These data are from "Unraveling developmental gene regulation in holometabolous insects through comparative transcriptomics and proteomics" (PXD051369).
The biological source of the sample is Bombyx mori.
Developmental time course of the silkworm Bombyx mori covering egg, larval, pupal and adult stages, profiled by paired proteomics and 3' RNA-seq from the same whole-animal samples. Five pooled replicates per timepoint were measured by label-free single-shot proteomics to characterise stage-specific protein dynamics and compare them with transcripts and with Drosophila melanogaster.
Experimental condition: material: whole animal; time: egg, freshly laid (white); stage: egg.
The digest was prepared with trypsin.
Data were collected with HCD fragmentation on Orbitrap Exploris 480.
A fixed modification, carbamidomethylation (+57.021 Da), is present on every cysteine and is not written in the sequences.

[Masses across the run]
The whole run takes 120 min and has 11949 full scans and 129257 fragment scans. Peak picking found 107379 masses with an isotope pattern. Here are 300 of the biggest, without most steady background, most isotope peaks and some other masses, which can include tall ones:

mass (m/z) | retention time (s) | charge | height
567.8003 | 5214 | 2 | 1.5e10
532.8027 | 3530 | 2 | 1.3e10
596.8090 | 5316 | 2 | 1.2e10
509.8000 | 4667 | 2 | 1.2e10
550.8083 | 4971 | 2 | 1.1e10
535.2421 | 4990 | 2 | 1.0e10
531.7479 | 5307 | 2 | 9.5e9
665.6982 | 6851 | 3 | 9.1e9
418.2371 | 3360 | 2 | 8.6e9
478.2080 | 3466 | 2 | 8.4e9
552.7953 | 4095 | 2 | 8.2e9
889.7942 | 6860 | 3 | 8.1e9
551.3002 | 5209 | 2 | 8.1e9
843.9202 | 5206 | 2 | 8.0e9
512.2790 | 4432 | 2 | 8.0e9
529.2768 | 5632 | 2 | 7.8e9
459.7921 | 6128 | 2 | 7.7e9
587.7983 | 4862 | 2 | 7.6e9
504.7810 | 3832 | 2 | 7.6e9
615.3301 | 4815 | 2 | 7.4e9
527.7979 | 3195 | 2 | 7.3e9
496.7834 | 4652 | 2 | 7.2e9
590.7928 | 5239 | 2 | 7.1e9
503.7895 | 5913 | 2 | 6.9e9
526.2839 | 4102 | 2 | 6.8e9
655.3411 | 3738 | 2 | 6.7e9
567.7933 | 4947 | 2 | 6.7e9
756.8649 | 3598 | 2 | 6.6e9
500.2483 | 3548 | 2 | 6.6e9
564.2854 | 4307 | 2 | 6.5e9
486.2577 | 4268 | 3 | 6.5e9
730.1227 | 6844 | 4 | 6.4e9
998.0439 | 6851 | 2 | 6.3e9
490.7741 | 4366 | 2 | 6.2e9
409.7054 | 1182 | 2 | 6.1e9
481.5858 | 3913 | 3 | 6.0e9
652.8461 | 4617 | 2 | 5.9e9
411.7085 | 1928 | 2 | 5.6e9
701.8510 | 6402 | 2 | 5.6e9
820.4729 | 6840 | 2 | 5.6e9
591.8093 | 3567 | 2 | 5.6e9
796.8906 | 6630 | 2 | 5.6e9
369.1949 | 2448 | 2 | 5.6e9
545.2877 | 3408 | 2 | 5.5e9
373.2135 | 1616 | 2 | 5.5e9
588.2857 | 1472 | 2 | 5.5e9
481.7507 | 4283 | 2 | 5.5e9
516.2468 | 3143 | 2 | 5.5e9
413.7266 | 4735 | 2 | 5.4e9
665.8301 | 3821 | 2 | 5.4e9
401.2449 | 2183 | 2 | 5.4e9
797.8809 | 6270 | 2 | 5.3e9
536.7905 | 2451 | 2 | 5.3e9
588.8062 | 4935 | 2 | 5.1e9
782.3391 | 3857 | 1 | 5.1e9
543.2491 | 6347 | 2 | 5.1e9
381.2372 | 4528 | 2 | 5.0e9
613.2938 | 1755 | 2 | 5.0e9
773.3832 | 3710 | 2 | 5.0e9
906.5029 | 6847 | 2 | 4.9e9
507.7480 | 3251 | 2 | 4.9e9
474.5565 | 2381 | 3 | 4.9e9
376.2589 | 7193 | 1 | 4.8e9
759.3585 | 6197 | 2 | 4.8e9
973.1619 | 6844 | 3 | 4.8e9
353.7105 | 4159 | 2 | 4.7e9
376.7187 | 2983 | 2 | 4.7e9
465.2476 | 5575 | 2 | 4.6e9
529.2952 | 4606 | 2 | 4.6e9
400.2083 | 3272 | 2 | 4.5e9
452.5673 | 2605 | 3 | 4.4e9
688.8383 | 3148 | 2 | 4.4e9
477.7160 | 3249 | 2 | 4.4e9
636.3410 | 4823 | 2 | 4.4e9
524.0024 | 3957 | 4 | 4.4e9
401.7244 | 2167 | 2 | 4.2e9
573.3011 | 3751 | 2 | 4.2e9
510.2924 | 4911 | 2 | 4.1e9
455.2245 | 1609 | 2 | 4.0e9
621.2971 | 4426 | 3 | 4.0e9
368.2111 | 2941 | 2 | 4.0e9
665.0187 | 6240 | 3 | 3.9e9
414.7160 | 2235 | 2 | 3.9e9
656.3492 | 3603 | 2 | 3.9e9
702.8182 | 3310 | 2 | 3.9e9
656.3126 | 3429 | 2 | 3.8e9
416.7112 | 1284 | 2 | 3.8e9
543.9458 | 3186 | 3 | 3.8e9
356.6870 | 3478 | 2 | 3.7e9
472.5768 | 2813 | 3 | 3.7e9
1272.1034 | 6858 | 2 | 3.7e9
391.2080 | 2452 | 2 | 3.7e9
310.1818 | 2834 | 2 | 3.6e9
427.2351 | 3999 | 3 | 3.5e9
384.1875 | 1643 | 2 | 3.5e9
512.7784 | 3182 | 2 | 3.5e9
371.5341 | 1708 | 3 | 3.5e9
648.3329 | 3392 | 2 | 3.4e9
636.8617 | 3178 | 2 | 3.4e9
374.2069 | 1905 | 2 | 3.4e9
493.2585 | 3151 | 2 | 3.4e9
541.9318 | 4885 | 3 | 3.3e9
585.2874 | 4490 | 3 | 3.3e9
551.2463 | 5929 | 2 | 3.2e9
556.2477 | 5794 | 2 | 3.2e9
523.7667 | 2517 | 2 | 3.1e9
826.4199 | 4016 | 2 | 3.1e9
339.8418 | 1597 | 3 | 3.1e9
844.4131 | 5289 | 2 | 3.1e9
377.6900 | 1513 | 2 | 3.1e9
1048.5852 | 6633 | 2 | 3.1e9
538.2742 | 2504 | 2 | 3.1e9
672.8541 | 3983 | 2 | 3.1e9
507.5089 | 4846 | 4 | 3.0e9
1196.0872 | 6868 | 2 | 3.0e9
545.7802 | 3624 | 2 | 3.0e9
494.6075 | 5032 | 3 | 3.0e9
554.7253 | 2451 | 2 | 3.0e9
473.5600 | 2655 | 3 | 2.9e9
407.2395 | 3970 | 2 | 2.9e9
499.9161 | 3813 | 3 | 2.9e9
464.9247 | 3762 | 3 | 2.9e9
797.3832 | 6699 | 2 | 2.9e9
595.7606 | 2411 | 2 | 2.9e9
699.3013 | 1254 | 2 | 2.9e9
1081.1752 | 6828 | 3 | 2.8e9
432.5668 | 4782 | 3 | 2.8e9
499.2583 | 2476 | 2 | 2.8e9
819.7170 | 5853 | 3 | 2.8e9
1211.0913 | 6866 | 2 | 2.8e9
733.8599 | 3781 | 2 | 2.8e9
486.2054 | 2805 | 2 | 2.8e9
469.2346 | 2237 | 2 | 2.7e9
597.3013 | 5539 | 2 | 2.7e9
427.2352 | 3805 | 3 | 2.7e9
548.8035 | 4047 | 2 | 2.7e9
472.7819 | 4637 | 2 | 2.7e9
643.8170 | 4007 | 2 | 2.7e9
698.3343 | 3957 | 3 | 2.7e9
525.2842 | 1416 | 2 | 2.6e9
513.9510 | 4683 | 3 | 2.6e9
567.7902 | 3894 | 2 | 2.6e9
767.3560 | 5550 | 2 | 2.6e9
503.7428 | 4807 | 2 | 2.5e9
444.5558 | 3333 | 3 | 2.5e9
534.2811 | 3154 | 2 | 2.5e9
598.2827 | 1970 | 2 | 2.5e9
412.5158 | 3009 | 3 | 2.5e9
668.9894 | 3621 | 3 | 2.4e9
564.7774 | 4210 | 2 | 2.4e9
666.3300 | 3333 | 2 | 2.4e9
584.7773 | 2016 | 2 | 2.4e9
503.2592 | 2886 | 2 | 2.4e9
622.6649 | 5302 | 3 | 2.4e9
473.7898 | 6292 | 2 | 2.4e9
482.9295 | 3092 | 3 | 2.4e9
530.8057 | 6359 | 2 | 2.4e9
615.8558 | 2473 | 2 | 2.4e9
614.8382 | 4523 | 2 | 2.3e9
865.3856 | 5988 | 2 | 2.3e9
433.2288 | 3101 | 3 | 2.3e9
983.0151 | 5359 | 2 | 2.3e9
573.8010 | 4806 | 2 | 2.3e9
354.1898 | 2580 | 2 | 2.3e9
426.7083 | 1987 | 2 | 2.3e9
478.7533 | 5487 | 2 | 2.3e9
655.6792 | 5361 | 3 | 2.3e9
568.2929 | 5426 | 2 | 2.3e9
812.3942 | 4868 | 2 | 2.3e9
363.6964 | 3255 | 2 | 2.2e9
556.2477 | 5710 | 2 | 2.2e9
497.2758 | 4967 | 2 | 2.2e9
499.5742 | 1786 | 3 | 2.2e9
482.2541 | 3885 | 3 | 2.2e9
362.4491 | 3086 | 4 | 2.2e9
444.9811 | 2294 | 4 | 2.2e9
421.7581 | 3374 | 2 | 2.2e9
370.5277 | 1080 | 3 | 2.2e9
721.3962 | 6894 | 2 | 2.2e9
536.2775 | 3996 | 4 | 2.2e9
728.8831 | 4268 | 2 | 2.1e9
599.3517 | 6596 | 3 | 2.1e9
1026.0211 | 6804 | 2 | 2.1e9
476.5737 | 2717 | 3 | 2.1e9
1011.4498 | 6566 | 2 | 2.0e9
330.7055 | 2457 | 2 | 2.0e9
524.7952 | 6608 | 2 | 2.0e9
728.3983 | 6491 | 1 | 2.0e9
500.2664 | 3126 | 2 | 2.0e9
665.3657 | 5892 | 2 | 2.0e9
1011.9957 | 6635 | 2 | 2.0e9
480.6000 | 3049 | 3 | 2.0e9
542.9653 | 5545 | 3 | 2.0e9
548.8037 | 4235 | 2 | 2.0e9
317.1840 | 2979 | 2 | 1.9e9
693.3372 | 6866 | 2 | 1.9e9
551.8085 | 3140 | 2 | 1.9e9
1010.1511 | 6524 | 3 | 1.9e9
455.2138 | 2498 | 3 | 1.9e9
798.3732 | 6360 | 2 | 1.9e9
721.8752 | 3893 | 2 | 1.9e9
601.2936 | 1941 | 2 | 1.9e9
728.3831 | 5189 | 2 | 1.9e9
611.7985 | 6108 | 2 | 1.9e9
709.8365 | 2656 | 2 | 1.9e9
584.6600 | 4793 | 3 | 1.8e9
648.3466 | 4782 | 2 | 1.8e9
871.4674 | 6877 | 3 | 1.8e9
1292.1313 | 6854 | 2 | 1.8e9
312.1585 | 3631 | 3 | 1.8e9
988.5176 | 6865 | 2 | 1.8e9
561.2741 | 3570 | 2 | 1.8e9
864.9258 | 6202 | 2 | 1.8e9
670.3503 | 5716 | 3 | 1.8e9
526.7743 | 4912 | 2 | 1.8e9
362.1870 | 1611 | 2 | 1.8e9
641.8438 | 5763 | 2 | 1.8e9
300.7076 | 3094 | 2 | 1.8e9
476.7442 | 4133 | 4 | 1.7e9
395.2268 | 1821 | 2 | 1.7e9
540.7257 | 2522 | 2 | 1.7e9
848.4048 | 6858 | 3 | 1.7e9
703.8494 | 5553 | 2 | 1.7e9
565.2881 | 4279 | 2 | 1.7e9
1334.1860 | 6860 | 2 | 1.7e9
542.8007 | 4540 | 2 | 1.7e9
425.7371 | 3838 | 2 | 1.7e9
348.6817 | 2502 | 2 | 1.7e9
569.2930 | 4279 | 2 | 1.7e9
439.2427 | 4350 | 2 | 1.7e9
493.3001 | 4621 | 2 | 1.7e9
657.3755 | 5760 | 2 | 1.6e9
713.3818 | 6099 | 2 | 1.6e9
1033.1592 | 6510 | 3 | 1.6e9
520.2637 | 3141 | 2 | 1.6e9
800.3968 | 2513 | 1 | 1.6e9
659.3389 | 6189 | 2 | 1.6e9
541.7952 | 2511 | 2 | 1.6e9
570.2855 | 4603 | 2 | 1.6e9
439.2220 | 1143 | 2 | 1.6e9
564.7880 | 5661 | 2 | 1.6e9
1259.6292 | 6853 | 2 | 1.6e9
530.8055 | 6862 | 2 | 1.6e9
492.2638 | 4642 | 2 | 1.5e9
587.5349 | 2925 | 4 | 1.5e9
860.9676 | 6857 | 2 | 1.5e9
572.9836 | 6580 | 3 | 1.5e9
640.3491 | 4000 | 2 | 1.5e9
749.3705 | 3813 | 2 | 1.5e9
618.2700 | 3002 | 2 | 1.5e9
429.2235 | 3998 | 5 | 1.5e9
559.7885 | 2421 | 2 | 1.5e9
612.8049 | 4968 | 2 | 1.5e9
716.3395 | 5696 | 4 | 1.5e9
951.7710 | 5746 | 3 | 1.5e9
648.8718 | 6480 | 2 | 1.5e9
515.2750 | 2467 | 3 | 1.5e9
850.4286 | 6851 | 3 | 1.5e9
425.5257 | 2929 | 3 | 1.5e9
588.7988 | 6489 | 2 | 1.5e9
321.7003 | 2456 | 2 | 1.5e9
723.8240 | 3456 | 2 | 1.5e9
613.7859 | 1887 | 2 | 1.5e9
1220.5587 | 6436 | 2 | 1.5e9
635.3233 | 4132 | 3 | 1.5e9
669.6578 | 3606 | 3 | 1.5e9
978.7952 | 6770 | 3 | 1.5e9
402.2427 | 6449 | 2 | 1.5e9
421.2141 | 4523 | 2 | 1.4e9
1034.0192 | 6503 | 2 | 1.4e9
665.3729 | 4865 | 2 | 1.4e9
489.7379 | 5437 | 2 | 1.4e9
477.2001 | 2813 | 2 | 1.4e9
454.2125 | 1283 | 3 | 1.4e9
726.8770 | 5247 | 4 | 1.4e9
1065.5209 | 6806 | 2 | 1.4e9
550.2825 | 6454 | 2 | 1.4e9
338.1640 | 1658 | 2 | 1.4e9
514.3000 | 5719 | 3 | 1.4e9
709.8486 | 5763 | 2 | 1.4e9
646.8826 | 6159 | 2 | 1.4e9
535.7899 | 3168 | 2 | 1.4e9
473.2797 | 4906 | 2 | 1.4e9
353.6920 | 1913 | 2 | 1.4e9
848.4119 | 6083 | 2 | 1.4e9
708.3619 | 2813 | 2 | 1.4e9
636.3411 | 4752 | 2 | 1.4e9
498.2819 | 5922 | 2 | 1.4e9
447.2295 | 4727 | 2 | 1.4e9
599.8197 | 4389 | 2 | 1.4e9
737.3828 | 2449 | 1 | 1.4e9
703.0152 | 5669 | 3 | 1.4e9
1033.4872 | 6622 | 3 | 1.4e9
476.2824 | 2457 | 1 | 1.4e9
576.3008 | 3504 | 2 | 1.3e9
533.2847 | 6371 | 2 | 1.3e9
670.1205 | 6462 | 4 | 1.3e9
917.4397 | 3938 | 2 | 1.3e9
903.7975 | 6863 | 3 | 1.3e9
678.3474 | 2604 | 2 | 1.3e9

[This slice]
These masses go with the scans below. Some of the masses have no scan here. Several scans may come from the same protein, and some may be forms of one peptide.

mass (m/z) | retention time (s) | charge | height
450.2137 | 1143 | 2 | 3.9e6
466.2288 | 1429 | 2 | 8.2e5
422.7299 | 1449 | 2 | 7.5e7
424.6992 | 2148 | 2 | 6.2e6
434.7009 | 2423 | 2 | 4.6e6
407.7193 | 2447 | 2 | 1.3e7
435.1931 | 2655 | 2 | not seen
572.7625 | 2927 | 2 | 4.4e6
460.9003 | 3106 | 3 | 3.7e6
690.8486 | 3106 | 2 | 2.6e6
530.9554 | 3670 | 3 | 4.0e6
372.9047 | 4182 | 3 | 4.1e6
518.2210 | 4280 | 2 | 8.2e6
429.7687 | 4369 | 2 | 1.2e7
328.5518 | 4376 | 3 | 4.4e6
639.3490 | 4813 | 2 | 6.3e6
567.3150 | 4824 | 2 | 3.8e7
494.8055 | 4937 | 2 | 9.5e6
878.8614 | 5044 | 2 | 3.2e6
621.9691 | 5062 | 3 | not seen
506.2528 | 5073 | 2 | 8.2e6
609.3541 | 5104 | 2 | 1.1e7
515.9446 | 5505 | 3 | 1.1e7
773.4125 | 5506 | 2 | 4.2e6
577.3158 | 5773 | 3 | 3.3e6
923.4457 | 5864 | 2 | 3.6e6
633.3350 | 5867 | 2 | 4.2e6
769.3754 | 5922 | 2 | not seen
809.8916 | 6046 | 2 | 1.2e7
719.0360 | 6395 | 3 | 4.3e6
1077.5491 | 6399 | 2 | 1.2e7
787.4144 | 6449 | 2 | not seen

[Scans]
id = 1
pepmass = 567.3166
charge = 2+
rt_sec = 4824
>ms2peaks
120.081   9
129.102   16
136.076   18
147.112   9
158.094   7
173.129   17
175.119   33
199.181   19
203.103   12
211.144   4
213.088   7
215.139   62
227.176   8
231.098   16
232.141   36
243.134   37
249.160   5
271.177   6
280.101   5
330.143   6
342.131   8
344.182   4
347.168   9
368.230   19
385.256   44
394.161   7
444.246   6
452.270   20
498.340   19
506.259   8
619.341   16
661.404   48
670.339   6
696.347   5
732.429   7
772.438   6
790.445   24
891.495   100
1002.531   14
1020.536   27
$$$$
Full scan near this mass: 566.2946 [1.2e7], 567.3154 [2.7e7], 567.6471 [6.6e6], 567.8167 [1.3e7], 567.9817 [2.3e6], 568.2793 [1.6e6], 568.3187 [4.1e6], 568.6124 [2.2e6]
Peak labels: 175.119 is y1, 385.256 is y3, 498.340 is y4, 661.404 is y5, 790.445 is y6, 891.495 is y7, 1020.536 is y8, 243.134 is b2, 344.182 is b3, 158.094 is y1-NH3, 271.177 is y2-NH3, 368.230 is y3-NH3, 772.438 is y6-H2O, 1002.531 is y8-H2O, 215.139 is a2, 203.103 is internal ET-CO, 211.144 is internal LP, 213.088 is internal ET-H2O, 231.098 is internal ET, 394.161 is internal TEY, 136.076 is imm Y
Sequences that fit:
1. IETEYLPIR	99%

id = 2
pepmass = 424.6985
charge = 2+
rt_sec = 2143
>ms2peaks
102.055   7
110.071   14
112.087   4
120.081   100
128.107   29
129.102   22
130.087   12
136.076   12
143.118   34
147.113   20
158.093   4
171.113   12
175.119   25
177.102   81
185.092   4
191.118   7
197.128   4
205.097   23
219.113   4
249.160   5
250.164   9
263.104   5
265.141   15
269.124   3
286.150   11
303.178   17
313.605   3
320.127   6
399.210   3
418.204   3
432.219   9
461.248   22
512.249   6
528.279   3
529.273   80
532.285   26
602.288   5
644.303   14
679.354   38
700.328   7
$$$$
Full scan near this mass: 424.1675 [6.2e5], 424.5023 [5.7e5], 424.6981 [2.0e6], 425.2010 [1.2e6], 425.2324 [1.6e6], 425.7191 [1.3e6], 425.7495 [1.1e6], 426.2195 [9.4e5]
Peak labels: 175.119 is y1, 303.178 is y2, 432.219 is y3, 529.273 is y4, 265.141 is y4++, 644.303 is y5, 205.097 is b2, 320.127 is b3, 158.093 is y1-NH3, 286.150 is y2-NH3, 512.249 is y4-NH3, 177.102 is a2, 263.104 is internal FD, 102.055 is imm E, 112.087 is imm R-NH3, 120.081 is imm F
Sequences that fit:
1. GFDPEQR	99%

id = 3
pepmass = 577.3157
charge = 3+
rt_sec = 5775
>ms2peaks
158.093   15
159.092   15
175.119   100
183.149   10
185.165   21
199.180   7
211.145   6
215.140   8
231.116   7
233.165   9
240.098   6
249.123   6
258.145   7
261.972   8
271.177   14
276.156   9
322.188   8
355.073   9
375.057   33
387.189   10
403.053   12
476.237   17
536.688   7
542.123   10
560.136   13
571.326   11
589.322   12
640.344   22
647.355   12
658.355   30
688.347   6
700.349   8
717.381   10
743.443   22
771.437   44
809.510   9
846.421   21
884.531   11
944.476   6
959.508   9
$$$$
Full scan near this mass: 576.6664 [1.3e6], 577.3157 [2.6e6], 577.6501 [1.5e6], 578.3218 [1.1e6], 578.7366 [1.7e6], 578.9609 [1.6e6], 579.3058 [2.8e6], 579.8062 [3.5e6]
Peak labels: 276.156 is y2, 476.237 is y4, 589.322 is y5, 717.381 is y6, 846.421 is y7, 959.508 is y8, 571.326 is b5, 658.355 is b6, 771.437 is b7, 884.531 is b8, 258.145 is y2-H2O, 387.189 is y3-H2O, 700.349 is y6-NH3, 640.344 is b6-H2O, 743.443 is a7
Sequences that fit:
1. RELTASLLEQLAEEK	99%

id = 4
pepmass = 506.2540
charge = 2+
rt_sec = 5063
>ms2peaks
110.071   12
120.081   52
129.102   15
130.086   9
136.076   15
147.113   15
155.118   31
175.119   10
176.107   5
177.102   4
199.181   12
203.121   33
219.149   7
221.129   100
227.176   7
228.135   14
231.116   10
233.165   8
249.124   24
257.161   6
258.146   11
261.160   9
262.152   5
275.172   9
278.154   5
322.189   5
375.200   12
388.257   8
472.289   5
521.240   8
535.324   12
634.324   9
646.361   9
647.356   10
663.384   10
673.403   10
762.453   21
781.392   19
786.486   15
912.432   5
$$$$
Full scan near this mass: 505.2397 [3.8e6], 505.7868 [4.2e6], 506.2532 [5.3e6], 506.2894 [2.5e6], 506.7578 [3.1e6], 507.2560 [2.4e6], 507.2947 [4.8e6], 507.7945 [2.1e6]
Peak labels: 147.113 is y1, 278.154 is y2, 521.240 is y4, 634.324 is y5, 781.392 is y6, 912.432 is y7, 231.116 is b2, 129.102 is y1-H2O, 130.086 is y1-NH3, 203.121 is a2, 120.081 is imm F
Sequences that fit:
1. VMFLDQMK	99%
Likely also present: TFVQFLQK (2+), giving 249.124 is b2, 275.172 is y2, 388.257 is y3, 535.324 is y4, 663.384 is y5, 762.453 is y6

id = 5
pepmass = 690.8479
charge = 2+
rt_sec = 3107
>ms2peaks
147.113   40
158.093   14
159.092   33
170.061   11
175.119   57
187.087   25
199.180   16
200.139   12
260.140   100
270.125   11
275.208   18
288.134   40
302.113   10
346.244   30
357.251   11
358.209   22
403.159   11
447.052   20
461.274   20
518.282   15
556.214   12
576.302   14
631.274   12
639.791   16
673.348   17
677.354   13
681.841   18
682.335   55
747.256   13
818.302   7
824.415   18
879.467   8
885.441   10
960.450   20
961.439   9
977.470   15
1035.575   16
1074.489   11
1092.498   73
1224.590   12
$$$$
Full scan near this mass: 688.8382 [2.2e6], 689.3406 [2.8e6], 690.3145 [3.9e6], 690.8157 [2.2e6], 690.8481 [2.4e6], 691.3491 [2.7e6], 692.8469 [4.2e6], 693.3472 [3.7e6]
Peak labels: 175.119 is y1, 879.467 is y9, 1224.590 is y12, 885.441 is b9, 158.093 is y1-NH3, 681.841 is p-H2O++, 682.335 is p-NH3++
Sequences that fit:
1. RSEEALGAAFSSR	90%

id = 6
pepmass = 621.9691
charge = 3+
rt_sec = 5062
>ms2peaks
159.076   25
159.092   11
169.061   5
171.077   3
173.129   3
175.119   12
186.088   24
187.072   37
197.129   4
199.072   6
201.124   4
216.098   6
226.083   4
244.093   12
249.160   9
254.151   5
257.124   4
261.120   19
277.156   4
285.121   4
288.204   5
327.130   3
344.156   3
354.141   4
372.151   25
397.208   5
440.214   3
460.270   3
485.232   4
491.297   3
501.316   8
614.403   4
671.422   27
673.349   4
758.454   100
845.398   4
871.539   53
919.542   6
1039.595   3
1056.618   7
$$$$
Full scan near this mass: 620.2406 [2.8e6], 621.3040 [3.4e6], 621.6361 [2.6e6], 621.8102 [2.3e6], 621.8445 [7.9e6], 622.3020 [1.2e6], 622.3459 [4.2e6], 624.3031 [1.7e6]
Peak labels: no assignments
Sequences that fit: unknown

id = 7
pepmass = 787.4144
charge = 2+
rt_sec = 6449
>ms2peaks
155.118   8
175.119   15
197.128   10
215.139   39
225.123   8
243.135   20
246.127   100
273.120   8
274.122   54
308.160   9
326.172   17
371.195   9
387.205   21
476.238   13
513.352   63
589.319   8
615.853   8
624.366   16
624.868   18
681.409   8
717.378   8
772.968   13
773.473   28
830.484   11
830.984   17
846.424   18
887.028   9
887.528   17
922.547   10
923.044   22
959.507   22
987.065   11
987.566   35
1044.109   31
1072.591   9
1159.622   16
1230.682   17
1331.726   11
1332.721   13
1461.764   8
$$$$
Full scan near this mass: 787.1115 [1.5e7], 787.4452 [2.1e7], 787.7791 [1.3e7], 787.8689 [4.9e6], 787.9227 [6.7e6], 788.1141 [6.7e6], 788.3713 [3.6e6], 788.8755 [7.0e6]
Relative to scan 3, this peptide measures about 156.11 Da lighter. Shared peaks include that scan's y4, y5, y6, y7 and y8.
Peak labels: 476.238 is y4, 589.319 is y5, 717.378 is y6, 846.424 is y7, 959.507 is y8, 1072.591 is y9, 1159.622 is y10, 1331.726 is y12, 243.135 is b2, 225.123 is b2-H2O, 326.172 is b3-H2O, 215.139 is a2, 371.195 is internal LEQ, 1332.721 is y12 iso1
Sequences that fit:
1. ELTASLLEQLAEEK	90%

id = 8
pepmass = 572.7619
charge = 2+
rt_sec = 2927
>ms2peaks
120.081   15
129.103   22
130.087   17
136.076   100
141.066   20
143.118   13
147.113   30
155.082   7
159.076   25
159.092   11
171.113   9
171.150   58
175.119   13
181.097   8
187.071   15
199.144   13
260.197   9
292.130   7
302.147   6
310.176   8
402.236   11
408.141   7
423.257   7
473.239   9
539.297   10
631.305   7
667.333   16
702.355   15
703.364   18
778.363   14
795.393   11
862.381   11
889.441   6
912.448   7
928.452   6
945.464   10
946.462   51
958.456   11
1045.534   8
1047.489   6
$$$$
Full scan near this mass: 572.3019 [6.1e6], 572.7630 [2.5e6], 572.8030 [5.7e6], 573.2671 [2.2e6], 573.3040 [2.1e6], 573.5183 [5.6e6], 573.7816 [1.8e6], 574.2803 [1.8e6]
Peak labels: 147.113 is y1, 260.197 is y2, 423.257 is y3, 667.333 is y5, 795.393 is y6, 958.456 is y7, 187.071 is b2, 129.103 is y1-H2O, 130.087 is y1-NH3, 778.363 is y6-NH3, 159.076 is a2, 408.141 is internal DEY, 136.076 is imm Y
Sequences that fit:
1. GEYQDEYLK	99%
Likely also present: VVGWYHTGPK (2+), giving 199.144 is b2, 402.236 is y4, 539.297 is y5, 702.355 is y6, 945.464 is y8

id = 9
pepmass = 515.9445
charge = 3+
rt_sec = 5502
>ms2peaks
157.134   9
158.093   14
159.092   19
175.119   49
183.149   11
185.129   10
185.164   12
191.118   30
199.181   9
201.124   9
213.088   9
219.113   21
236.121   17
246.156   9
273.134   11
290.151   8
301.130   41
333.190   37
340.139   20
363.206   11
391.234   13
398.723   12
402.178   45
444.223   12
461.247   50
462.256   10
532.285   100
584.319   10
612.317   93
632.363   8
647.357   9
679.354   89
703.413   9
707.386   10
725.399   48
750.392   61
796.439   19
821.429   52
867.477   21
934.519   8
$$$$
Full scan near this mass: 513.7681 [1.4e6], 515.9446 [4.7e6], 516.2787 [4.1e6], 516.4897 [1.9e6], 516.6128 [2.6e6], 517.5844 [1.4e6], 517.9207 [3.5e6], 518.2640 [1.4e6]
Peak labels: 175.119 is y1, 246.156 is y2, 333.190 is y3, 461.247 is y4, 532.285 is y5, 679.354 is y6, 750.392 is y7, 821.429 is y8, 934.519 is y9, 301.130 is b2, 402.178 is b3, 612.317 is b5, 725.399 is b6, 363.206 is b6++, 796.439 is b7, 398.723 is b7++, 867.477 is b8, 158.093 is y1-NH3, 444.223 is y4-NH3, 707.386 is b6-H2O, 273.134 is a2, 584.319 is a5, 157.134 is internal LA-CO, 185.129 is internal LA, 191.118 is internal AF-CO, 219.113 is internal AF, 290.151 is internal AAF
Sequences that fit:
1. HYTPLLAAFAQSAR	99%

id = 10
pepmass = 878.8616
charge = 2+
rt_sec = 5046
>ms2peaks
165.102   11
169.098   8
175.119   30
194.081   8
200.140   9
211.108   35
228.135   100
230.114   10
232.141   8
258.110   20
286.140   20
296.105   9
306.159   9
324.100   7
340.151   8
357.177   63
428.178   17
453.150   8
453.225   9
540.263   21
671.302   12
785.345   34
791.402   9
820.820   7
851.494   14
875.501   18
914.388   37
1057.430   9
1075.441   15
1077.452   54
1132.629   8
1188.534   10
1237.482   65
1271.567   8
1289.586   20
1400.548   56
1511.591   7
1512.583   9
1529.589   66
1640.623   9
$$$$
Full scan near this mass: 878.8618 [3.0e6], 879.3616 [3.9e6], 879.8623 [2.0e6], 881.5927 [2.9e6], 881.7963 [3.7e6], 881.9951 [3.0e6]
Peak labels: 175.119 is y1, 306.159 is y2, 453.225 is y3, 540.263 is y4, 671.302 is y5, 785.345 is y6, 914.388 is y7, 1077.452 is y8, 1237.482 is y9, 1400.548 is y10, 1529.589 is y11, 228.135 is b2, 357.177 is b3, 1511.591 is y11-H2O, 1640.623 is y12-NH3, 820.820 is y12-NH3++, 211.108 is b2-NH3, 340.151 is b3-NH3, 200.140 is a2, 230.114 is internal QE-CO, 258.110 is internal QE, 296.105 is internal YC-CO, 324.100 is internal YC, 1512.583 is y11-H2O iso1
Sequences that fit:
1. VQEYCYENMSFMR	99%

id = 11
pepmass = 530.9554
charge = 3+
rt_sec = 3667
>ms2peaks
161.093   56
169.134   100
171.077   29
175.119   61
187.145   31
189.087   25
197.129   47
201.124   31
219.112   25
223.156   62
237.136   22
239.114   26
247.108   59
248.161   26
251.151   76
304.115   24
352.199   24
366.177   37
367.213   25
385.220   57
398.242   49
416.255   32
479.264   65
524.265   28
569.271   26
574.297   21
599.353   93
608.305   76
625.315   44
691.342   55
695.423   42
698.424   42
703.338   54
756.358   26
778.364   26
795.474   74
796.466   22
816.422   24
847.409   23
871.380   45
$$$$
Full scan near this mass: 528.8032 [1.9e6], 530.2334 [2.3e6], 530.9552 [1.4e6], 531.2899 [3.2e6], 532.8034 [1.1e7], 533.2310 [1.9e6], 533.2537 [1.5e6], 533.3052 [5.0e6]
Peak labels: 248.161 is y2, 385.220 is y3, 599.353 is y5, 698.424 is y6, 795.474 is y7, 398.242 is y7++, 251.151 is b2, 366.177 is b3, 479.264 is b4, 608.305 is b5, 367.213 is y3-H2O, 691.342 is b6-H2O, 223.156 is a2, 169.134 is internal PV-CO, 197.129 is internal PV, 201.124 is internal VT, 239.114 is internal HT, 352.199 is internal TIH
Sequences that fit:
1. HIDLETSPVTIHTK	99%
Likely also present: TSDMTFMAR (2+), giving 175.119 is y1, 189.087 is b2, 304.115 is b3, 524.265 is y4, 625.315 is y5, 756.358 is y6, 871.380 is y7

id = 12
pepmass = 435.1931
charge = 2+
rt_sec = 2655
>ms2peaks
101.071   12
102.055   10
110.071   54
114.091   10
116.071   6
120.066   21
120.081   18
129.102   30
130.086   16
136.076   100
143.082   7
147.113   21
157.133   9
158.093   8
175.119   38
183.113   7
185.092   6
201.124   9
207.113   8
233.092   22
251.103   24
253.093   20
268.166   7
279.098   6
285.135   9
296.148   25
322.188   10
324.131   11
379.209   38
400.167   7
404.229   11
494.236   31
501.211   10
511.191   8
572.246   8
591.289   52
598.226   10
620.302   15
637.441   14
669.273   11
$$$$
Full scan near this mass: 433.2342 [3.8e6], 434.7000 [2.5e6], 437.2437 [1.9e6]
Peak labels: 175.119 is y1, 322.188 is y2, 379.209 is y3, 494.236 is y4, 591.289 is y5, 296.148 is y5++, 279.098 is b2, 158.093 is y1-NH3, 251.103 is a2, 120.081 is imm F, 136.076 is imm Y
Sequences that fit:
1. YDPN(+0.98)GFR	99%

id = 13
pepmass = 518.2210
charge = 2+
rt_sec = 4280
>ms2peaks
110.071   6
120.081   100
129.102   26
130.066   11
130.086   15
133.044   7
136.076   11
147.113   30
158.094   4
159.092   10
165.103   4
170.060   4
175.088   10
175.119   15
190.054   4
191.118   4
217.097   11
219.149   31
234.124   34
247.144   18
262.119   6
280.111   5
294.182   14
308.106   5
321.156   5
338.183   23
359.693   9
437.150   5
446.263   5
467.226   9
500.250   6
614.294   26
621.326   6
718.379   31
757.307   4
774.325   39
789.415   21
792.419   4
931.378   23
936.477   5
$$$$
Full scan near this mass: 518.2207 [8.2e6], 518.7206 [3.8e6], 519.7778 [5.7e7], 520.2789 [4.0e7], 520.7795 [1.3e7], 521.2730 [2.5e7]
Peak labels: 175.119 is y1, 338.183 is y2, 467.226 is y3, 614.294 is y4, 774.325 is y5, 262.119 is b2, 158.094 is y1-NH3, 321.156 is y2-NH3, 234.124 is a2, 280.111 is internal FC-CO, 308.106 is internal FC, 437.150 is internal CFE, 120.081 is imm F, 133.044 is imm C(cam), 136.076 is imm Y
Sequences that fit:
1. NFCFEYR	99%

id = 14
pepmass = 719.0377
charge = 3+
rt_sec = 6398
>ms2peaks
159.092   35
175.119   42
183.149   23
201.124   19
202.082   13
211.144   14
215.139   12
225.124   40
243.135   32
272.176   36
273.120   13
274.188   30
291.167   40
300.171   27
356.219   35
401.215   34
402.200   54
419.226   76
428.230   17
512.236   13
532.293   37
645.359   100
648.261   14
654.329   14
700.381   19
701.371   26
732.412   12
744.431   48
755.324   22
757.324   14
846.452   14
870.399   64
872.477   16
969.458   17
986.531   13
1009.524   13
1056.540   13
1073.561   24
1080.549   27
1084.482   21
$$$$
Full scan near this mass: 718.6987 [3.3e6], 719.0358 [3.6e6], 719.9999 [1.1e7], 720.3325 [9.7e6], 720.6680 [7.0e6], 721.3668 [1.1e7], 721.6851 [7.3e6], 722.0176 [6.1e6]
Peak labels: 175.119 is y1, 274.188 is y2, 645.359 is y5, 744.431 is y6, 872.477 is y7, 986.531 is y8, 1073.561 is y9, 211.144 is b2, 654.329 is b5, 870.399 is b7, 1080.549 is b9, 428.230 is y7-NH3++, 1056.540 is y9-NH3, 183.149 is a2, 201.124 is internal LS, 202.082 is internal SN, 215.139 is internal LE-CO, 225.124 is internal LE-H2O, 243.135 is internal LE, 159.092 is imm W
Sequences that fit:
1. LPEWQTDPLSNQVLEEVR picked at isotope +2	99%

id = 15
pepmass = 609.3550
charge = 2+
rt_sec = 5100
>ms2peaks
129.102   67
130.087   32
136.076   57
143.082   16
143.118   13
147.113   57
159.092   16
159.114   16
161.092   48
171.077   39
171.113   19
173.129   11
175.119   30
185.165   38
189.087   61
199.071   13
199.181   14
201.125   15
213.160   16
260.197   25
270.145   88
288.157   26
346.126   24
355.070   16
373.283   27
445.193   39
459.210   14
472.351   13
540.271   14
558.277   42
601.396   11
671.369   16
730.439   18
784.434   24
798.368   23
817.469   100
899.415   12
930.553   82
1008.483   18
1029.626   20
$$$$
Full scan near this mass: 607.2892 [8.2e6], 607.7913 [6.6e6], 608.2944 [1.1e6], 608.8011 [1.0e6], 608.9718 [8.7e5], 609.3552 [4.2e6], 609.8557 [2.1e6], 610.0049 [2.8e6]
Peak labels: 147.113 is y1, 260.197 is y2, 373.283 is y3, 472.351 is y4, 601.396 is y5, 730.439 is y6, 817.469 is y7, 930.553 is y8, 1029.626 is y9, 189.087 is b2, 288.157 is b3, 129.102 is y1-H2O, 130.087 is y1-NH3, 171.077 is b2-H2O, 270.145 is b3-H2O, 161.092 is a2, 173.129 is internal LS-CO, 185.165 is internal VL-CO, 201.125 is internal LS, 213.160 is internal VL, 346.126 is internal SEE, 445.193 is internal SEEV, 459.210 is internal LSEE
Sequences that fit:
1. TSVLSEEVILK	99%

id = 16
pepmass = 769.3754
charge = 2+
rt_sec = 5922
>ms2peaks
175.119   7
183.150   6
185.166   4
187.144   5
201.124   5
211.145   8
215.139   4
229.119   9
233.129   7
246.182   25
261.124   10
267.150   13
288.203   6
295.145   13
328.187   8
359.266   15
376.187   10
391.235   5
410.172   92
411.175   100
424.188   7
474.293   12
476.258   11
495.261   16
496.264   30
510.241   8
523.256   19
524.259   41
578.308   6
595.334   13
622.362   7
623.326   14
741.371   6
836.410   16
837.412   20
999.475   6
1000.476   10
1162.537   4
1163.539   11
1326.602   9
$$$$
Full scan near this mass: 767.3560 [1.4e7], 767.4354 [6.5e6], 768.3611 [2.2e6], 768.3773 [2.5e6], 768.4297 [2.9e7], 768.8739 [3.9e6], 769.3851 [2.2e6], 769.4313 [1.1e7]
Peak labels: 175.119 is y1, 836.410 is y7, 999.475 is y8, 1162.537 is y9, 211.145 is b2, 183.150 is a2, 837.412 is y7 iso1, 1000.476 is y8 iso1, 1163.539 is y9 iso1
Sequences that fit:
1. LPYYYPMSAFQR picked at isotope +2	90%

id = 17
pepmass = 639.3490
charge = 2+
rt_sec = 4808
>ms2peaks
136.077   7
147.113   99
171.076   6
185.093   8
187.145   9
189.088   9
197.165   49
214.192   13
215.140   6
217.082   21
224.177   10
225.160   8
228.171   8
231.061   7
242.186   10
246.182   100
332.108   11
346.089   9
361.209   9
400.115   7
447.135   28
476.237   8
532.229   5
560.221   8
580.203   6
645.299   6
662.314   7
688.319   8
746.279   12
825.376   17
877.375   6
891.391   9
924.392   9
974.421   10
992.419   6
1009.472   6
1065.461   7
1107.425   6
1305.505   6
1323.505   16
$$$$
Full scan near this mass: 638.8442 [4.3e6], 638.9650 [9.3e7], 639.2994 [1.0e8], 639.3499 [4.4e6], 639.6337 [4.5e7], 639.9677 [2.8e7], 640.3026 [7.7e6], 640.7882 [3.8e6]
Peak labels: no assignments
Sequences that fit: not identified

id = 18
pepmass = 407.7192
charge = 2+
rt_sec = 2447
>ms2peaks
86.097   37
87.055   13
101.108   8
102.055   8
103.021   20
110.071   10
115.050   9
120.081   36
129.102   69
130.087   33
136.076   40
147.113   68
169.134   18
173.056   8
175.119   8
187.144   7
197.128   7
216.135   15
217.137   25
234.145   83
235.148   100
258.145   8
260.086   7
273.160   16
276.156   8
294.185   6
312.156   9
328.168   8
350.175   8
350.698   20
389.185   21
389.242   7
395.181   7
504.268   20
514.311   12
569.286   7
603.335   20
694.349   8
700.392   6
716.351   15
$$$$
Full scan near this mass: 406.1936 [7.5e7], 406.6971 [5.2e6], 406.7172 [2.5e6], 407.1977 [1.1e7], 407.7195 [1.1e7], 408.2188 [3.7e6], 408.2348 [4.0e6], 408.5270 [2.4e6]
Peak labels: 147.113 is y1, 276.156 is y2, 389.242 is y3, 504.268 is y4, 603.335 is y5, 700.392 is y6, 350.698 is y6++, 115.050 is b2, 129.102 is y1-H2O, 130.087 is y1-NH3, 258.145 is y2-H2O, 87.055 is a2, 312.156 is internal PVD, 86.097 is imm L/I, 101.108 is imm K, 102.055 is imm E
Sequences that fit:
1. GGPVDLEK	98%

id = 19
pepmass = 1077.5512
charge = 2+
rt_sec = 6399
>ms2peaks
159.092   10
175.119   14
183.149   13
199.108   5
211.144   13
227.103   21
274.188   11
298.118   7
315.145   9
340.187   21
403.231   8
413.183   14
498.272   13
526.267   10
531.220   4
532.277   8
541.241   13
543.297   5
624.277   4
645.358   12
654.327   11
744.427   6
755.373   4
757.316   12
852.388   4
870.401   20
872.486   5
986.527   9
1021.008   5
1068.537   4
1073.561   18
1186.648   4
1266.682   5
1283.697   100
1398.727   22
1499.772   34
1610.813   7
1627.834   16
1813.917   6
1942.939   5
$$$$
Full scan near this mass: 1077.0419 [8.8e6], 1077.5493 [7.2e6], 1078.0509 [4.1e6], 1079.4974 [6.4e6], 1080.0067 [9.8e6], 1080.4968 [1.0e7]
Peak labels: 175.119 is y1, 274.188 is y2, 403.231 is y3, 532.277 is y4, 645.358 is y5, 744.427 is y6, 872.486 is y7, 986.527 is y8, 1073.561 is y9, 1186.648 is y10, 1283.697 is y11, 1398.727 is y12, 1499.772 is y13, 1627.834 is y14, 1813.917 is y15, 1942.939 is y16, 211.144 is b2, 340.187 is b3, 526.267 is b4, 654.327 is b5, 755.373 is b6, 870.401 is b7, 1266.682 is y11-NH3, 1610.813 is y14-NH3, 852.388 is b7-H2O, 183.149 is a2, 498.272 is a4, 1068.537 is p-NH3++, 199.108 is internal PE-CO, 227.103 is internal PE, 315.145 is internal WQ, 413.183 is internal PEW, 531.220 is internal WQTD, 541.241 is internal PEWQ, 757.316 is internal PEWQTD, 159.092 is imm W
Sequences that fit:
1. LPEWQTDPLSNQVLEEVR picked at isotope +1	99%

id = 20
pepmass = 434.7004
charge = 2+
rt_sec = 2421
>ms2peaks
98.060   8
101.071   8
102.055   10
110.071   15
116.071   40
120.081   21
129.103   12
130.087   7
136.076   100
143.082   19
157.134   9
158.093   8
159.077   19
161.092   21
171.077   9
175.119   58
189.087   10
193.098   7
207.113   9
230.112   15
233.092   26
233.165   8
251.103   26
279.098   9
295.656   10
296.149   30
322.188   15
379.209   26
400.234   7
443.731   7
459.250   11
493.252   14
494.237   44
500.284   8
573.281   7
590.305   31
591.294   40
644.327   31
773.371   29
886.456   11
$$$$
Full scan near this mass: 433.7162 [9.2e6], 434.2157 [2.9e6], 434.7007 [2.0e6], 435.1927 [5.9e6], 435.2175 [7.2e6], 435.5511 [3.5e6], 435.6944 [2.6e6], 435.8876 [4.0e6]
Against scan 12, the neutral mass is about 0.99 Da lighter. Shared peaks include scan 12's b2, y1, y2 and y3. Moved by the same mass, divided by the ion's charge: scan 12's y4 to 493.252, y5 to 590.305, y5++ to 295.656.
Peak labels: 175.119 is y1, 322.188 is y2, 379.209 is y3, 493.252 is y4, 590.305 is y5, 295.656 is y5++, 279.098 is b2, 158.093 is y1-NH3, 573.281 is y5-NH3, 251.103 is a2, 120.081 is imm F, 136.076 is imm Y
Sequences that fit:
1. YDPNGFR	98%

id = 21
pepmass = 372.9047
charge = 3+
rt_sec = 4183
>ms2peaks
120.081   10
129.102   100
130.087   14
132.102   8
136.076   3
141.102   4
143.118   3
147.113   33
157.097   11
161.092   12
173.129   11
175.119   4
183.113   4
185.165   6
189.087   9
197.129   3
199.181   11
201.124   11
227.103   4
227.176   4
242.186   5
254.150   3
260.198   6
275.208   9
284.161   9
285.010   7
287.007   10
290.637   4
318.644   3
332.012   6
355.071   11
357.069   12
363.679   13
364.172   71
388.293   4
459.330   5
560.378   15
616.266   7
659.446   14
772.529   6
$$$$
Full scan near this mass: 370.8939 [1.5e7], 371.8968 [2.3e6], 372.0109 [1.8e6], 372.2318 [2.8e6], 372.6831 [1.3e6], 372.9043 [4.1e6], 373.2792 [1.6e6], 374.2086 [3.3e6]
Peak labels: 147.113 is y1, 275.208 is y2, 388.293 is y3, 459.330 is y4, 560.378 is y5, 659.446 is y6, 772.529 is y7, 157.097 is b2, 130.087 is y1-NH3, 129.102 is a2, 161.092 is internal TS-CO, 173.129 is internal VT-CO, 183.113 is internal VT-H2O, 189.087 is internal TS, 201.124 is internal VT, 242.186 is internal LK
Sequences that fit:
1. GVTSLVTALKK	99%

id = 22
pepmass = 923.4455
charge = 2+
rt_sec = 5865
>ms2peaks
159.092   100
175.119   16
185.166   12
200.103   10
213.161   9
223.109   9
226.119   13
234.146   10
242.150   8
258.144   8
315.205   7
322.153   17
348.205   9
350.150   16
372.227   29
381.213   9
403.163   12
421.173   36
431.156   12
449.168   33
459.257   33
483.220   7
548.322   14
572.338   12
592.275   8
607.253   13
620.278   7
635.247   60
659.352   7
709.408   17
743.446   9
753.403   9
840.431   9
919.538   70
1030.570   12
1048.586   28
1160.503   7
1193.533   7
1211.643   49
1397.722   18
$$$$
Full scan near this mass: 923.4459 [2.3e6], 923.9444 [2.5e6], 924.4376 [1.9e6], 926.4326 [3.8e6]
Peak labels: 372.227 is y3, 459.257 is y4, 572.338 is y5, 709.408 is y6, 919.538 is y8, 1048.586 is y9, 1211.643 is y10, 1397.722 is y11, 449.168 is b4, 635.247 is b5, 258.144 is y2-NH3, 1030.570 is y9-H2O, 431.156 is b4-H2O, 421.173 is a4, 607.253 is a5, 226.119 is internal PQ, 322.153 is internal YW-CO, 348.205 is internal PLH, 350.150 is internal YW, 548.322 is internal PLHIS, 159.092 is imm W
Sequences that fit:
1. (-17.03)-QSSYWYEPLHISPQK	99%

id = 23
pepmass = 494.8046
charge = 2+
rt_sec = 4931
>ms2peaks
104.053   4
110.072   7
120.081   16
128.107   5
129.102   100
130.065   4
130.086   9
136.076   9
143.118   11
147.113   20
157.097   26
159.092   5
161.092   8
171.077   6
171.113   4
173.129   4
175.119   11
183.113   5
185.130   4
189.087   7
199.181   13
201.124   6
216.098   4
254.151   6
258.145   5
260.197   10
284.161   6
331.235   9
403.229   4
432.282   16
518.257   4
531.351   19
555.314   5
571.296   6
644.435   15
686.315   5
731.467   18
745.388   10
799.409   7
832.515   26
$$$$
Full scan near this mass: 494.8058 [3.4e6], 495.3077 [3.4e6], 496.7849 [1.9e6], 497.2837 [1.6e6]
Relative to scan 21, this peptide measures about 128.10 Da lighter. Shared peaks include that scan's b2 and y1. Moved by the same mass: scan 21's y3 to 260.197 (y2 here), y4 to 331.235 (y3 here), y5 to 432.282 (y4 here), y6 to 531.351 (y5 here), y7 to 644.435 (y6 here).
Peak labels: 147.113 is y1, 260.197 is y2, 331.235 is y3, 432.282 is y4, 531.351 is y5, 644.435 is y6, 731.467 is y7, 832.515 is y8, 157.097 is b2, 258.145 is b3, 130.086 is y1-NH3, 129.102 is a2, 161.092 is internal TS-CO, 171.077 is internal TS-H2O, 173.129 is internal VT-CO, 183.113 is internal VT-H2O, 185.130 is internal AL, 189.087 is internal TS, 201.124 is internal VT
Sequences that fit:
1. GVTSLVTALK	99%

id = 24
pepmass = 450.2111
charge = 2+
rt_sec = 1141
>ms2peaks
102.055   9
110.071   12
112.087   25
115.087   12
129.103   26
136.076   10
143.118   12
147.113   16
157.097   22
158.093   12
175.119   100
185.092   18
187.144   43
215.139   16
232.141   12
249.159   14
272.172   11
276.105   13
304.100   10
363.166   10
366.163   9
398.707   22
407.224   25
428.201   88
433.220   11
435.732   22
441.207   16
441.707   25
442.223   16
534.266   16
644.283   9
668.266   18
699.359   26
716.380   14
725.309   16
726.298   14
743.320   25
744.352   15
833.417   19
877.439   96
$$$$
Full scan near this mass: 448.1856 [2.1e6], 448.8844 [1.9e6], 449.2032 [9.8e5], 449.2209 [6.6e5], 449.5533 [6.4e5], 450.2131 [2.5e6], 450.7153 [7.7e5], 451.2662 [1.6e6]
Peak labels: no assignments
Sequences that fit: no reliable match

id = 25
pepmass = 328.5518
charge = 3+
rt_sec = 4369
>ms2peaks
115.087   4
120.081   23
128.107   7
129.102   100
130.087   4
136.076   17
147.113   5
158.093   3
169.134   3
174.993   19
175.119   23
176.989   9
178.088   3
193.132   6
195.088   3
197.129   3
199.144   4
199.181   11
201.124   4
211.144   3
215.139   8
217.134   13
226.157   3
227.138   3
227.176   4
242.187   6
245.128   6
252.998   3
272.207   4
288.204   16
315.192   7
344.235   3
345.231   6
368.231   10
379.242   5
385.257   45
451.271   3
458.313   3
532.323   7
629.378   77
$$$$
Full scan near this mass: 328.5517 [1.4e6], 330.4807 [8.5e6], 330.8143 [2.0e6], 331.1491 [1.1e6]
Peak labels: 175.119 is y1, 288.204 is y2, 385.257 is y3, 193.132 is y3++, 532.323 is y4, 629.378 is y5, 315.192 is y5++, 379.242 is y6++, 227.176 is b2, 158.093 is y1-NH3, 368.231 is y3-NH3, 169.134 is b3-H2O++, 199.181 is a2, 211.144 is internal PL, 217.134 is internal PF-CO, 226.157 is internal KP, 242.187 is internal LK, 245.128 is internal PF, 120.081 is imm F
Sequences that fit:
1. LLKPFPLR	99%

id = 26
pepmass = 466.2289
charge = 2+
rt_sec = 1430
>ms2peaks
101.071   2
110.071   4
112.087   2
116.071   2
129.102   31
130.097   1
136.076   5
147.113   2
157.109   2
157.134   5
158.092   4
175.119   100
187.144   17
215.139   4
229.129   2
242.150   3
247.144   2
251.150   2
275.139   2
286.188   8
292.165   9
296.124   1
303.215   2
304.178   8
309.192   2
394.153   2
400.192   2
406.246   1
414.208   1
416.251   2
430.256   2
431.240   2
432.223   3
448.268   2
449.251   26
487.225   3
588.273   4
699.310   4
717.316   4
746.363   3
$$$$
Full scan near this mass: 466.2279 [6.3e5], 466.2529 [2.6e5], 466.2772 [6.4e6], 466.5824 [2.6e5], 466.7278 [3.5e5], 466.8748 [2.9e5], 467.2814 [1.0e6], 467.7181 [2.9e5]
Peak labels: no assignments
Sequences that fit: unknown

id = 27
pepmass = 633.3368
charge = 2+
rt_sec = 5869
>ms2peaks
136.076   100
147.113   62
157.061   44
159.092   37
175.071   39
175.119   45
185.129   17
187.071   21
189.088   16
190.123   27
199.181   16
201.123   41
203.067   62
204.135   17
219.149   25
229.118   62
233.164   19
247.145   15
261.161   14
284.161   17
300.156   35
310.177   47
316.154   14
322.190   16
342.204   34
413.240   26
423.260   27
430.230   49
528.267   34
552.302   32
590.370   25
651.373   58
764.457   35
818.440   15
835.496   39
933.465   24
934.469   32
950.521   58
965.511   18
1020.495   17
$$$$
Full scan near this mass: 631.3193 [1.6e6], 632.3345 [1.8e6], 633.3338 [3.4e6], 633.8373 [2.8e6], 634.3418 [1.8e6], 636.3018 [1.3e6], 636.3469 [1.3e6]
Peak labels: 147.113 is y1, 310.177 is y2, 423.260 is y3, 552.302 is y4, 651.373 is y5, 764.457 is y6, 835.496 is y7, 950.521 is y8, 203.067 is b2, 316.154 is b3, 175.071 is a2, 185.129 is internal AI, 187.071 is internal DA, 201.123 is internal DL-CO, 229.118 is internal DL, 300.156 is internal LDA, 342.204 is internal IVE, 413.240 is internal LDAI, 136.076 is imm Y
Sequences that fit:
1. SDLDAIVEIYK	99%

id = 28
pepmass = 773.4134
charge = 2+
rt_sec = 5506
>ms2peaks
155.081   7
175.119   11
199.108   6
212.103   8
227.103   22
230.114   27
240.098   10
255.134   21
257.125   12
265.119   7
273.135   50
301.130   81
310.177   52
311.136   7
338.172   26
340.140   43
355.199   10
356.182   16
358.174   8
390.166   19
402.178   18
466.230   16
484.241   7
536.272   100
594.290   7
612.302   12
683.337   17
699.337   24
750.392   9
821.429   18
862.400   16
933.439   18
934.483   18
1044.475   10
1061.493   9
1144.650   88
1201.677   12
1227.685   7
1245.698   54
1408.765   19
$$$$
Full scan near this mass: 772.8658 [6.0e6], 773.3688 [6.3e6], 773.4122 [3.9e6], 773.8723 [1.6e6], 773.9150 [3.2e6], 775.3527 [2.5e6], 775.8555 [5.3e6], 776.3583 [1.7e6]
The same neutral mass as scan 9, in a different charge state and at about the same time. The peaks in common include scan 9's b2, b3, y1, y7 and y8.
Peak labels: 175.119 is y1, 750.392 is y7, 821.429 is y8, 1144.650 is y11, 1245.698 is y12, 1408.765 is y13, 301.130 is b2, 402.178 is b3, 1227.685 is y12-H2O, 273.135 is a2, 358.174 is internal AQSA
Sequences that fit:
1. HYTPLLAAFAQSAR	99%

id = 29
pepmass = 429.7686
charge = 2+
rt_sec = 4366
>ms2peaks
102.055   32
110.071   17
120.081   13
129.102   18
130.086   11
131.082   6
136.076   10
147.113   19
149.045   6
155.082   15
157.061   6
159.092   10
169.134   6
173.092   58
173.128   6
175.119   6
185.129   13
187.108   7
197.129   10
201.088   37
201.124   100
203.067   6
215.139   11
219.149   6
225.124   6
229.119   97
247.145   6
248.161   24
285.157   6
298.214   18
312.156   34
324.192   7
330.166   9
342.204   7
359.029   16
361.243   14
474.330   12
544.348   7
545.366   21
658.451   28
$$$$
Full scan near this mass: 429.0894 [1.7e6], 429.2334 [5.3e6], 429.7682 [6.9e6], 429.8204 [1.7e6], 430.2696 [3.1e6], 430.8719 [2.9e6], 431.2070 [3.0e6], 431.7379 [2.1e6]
Peak labels: 147.113 is y1, 248.161 is y2, 361.243 is y3, 474.330 is y4, 545.366 is y5, 658.451 is y6, 201.088 is b2, 129.102 is y1-H2O, 130.086 is y1-NH3, 173.092 is a2, 298.214 is internal LAL, 102.055 is imm E
Sequences that fit:
1. AELALLTK	99%

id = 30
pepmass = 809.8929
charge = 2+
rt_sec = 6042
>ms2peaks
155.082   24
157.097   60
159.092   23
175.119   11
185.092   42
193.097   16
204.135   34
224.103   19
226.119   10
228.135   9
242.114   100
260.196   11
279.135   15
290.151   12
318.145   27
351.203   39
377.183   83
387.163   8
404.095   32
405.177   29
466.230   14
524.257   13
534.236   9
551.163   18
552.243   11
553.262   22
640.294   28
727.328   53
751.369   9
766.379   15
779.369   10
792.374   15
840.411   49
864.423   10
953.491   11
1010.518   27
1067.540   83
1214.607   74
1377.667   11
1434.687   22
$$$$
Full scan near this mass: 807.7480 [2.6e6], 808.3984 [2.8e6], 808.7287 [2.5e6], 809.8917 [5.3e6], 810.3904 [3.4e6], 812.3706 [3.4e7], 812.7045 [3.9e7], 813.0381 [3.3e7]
Peak labels: 204.135 is y2, 351.203 is y3, 466.230 is y4, 553.262 is y5, 640.294 is y6, 727.328 is y7, 840.411 is y8, 953.491 is y9, 1010.518 is y10, 1067.540 is y11, 1214.607 is y12, 1377.667 is y13, 1434.687 is y14, 766.379 is y15++, 185.092 is b2, 242.114 is b3, 405.177 is b4, 552.243 is b5, 779.369 is b8, 224.103 is b3-H2O, 387.163 is b4-H2O, 534.236 is b5-H2O, 157.097 is a2, 377.183 is a4, 155.082 is internal PG, 228.135 is internal GGI, 318.145 is internal PGY
Sequences that fit:
1. SPGYFGGILSSSDFGK	99%

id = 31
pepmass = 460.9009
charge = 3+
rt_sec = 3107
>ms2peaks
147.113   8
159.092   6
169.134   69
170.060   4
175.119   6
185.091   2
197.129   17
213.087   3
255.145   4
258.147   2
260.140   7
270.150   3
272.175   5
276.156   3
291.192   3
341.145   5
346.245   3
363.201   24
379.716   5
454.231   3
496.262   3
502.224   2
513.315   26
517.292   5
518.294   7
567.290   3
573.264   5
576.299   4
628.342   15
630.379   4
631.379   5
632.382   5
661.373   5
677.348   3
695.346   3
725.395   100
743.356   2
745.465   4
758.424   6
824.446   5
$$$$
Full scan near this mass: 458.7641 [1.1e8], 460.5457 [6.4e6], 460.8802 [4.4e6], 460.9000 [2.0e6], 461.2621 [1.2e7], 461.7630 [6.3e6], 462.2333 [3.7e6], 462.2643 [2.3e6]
Peak labels: 175.119 is y1, 567.290 is y5, 695.346 is y7, 502.224 is b4, 573.264 is b5
Sequences that fit:
1. RSEEALGAAFSSR	90%

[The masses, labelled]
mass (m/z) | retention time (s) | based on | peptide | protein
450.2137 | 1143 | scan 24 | unknown | -
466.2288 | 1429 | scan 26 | unknown | -
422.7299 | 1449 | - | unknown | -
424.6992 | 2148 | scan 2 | GFDPEQR | Eukaryotic initiation factor 5C (A0FDQ2)
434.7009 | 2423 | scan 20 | YDPNGFR | Eukaryotic initiation factor 5C (A0FDQ2)
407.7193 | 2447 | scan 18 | GGPVDLEK | Uncharacterized protein (A0A8R1WLT4)
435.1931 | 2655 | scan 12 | YDPN(+0.98)GFR | Eukaryotic initiation factor 5C (A0FDQ2)
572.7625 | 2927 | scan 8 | GEYQDEYLK | Uncharacterized protein (A0A8R1WP17)
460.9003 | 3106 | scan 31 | RSEEALGAAFSSR | Eukaryotic initiation factor 5C (A0FDQ2)
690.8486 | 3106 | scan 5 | RSEEALGAAFSSR | Eukaryotic initiation factor 5C (A0FDQ2)
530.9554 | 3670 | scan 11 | HIDLETSPVTIHTK | Uncharacterized protein (A0A8R1WLT4)
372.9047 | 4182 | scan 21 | GVTSLVTALKK | Eukaryotic initiation factor 5C (A0FDQ2)
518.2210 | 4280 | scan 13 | NFCFEYR | Uncharacterized protein (A0A8R1WP17)
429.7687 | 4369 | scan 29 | AELALLTK | Eukaryotic initiation factor 5C (A0FDQ2)
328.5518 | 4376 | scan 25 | LLKPFPLR | Uncharacterized protein (A0A8R1WLT4)
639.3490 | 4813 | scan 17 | unknown | -
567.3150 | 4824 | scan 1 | IETEYLPIR | Uncharacterized protein (A0A8R1WLT4)
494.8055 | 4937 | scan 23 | GVTSLVTALK | Eukaryotic initiation factor 5C (A0FDQ2)
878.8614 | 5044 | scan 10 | VQEYCYENMSFMR | Eukaryotic initiation factor 5C (A0FDQ2)
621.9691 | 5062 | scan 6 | unknown | -
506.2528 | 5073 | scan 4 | VMFLDQMK | Eukaryotic initiation factor 5C (A0FDQ2)
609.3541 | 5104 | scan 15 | TSVLSEEVILK | Eukaryotic initiation factor 5C (A0FDQ2)
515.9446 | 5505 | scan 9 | HYTPLLAAFAQSAR | Eukaryotic initiation factor 5C (A0FDQ2)
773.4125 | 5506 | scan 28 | HYTPLLAAFAQSAR | Eukaryotic initiation factor 5C (A0FDQ2)
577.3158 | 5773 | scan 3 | RELTASLLEQLAEEK | Eukaryotic initiation factor 5C (A0FDQ2)
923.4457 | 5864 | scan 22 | (-17.03)-QSSYWYEPLHISPQK | Uncharacterized protein (A0A8R1WLT4)
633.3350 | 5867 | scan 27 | SDLDAIVEIYK | Uncharacterized protein (A0A8R1WLT4)
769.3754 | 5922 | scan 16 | LPYYYPMSAFQR picked at isotope +2 | Uncharacterized protein (A0A8R1WLT4)
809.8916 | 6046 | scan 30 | SPGYFGGILSSSDFGK | Uncharacterized protein (A0A8R1WLT4)
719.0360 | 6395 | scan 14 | LPEWQTDPLSNQVLEEVR picked at isotope +2 | Uncharacterized protein (A0A8R1WLT4)
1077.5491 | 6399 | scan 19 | LPEWQTDPLSNQVLEEVR picked at isotope +1 | Uncharacterized protein (A0A8R1WLT4)
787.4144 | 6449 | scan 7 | ELTASLLEQLAEEK | Eukaryotic initiation factor 5C (A0FDQ2)

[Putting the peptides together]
- Scans 1, 11, 14, 16, 18, 19, 22, 25, 27 and 30: 9 peptides of Uncharacterized protein (A0A8R1WLT4). These scans cover residues 65-73, 86-99, 147-157, 193-215, 230-257, 378-395 and 403-410 of its 485 residues.
- Scans 2, 3, 4, 5, 7, 9, 10, 12, 15, 20, 21, 23, 28, 29 and 31: 12 peptides of Eukaryotic initiation factor 5C (778502, A0FDQ2). These scans cover residues 26-32, 142-148, 199-209, 225-237, 256-270, 324-358, 370-380 and 392-399 of its 419 residues.
- Scans 8 and 13: 2 peptides of Uncharacterized protein (A0A8R1WP17). These scans cover residues 111-119 and 208-214 of its 252 residues.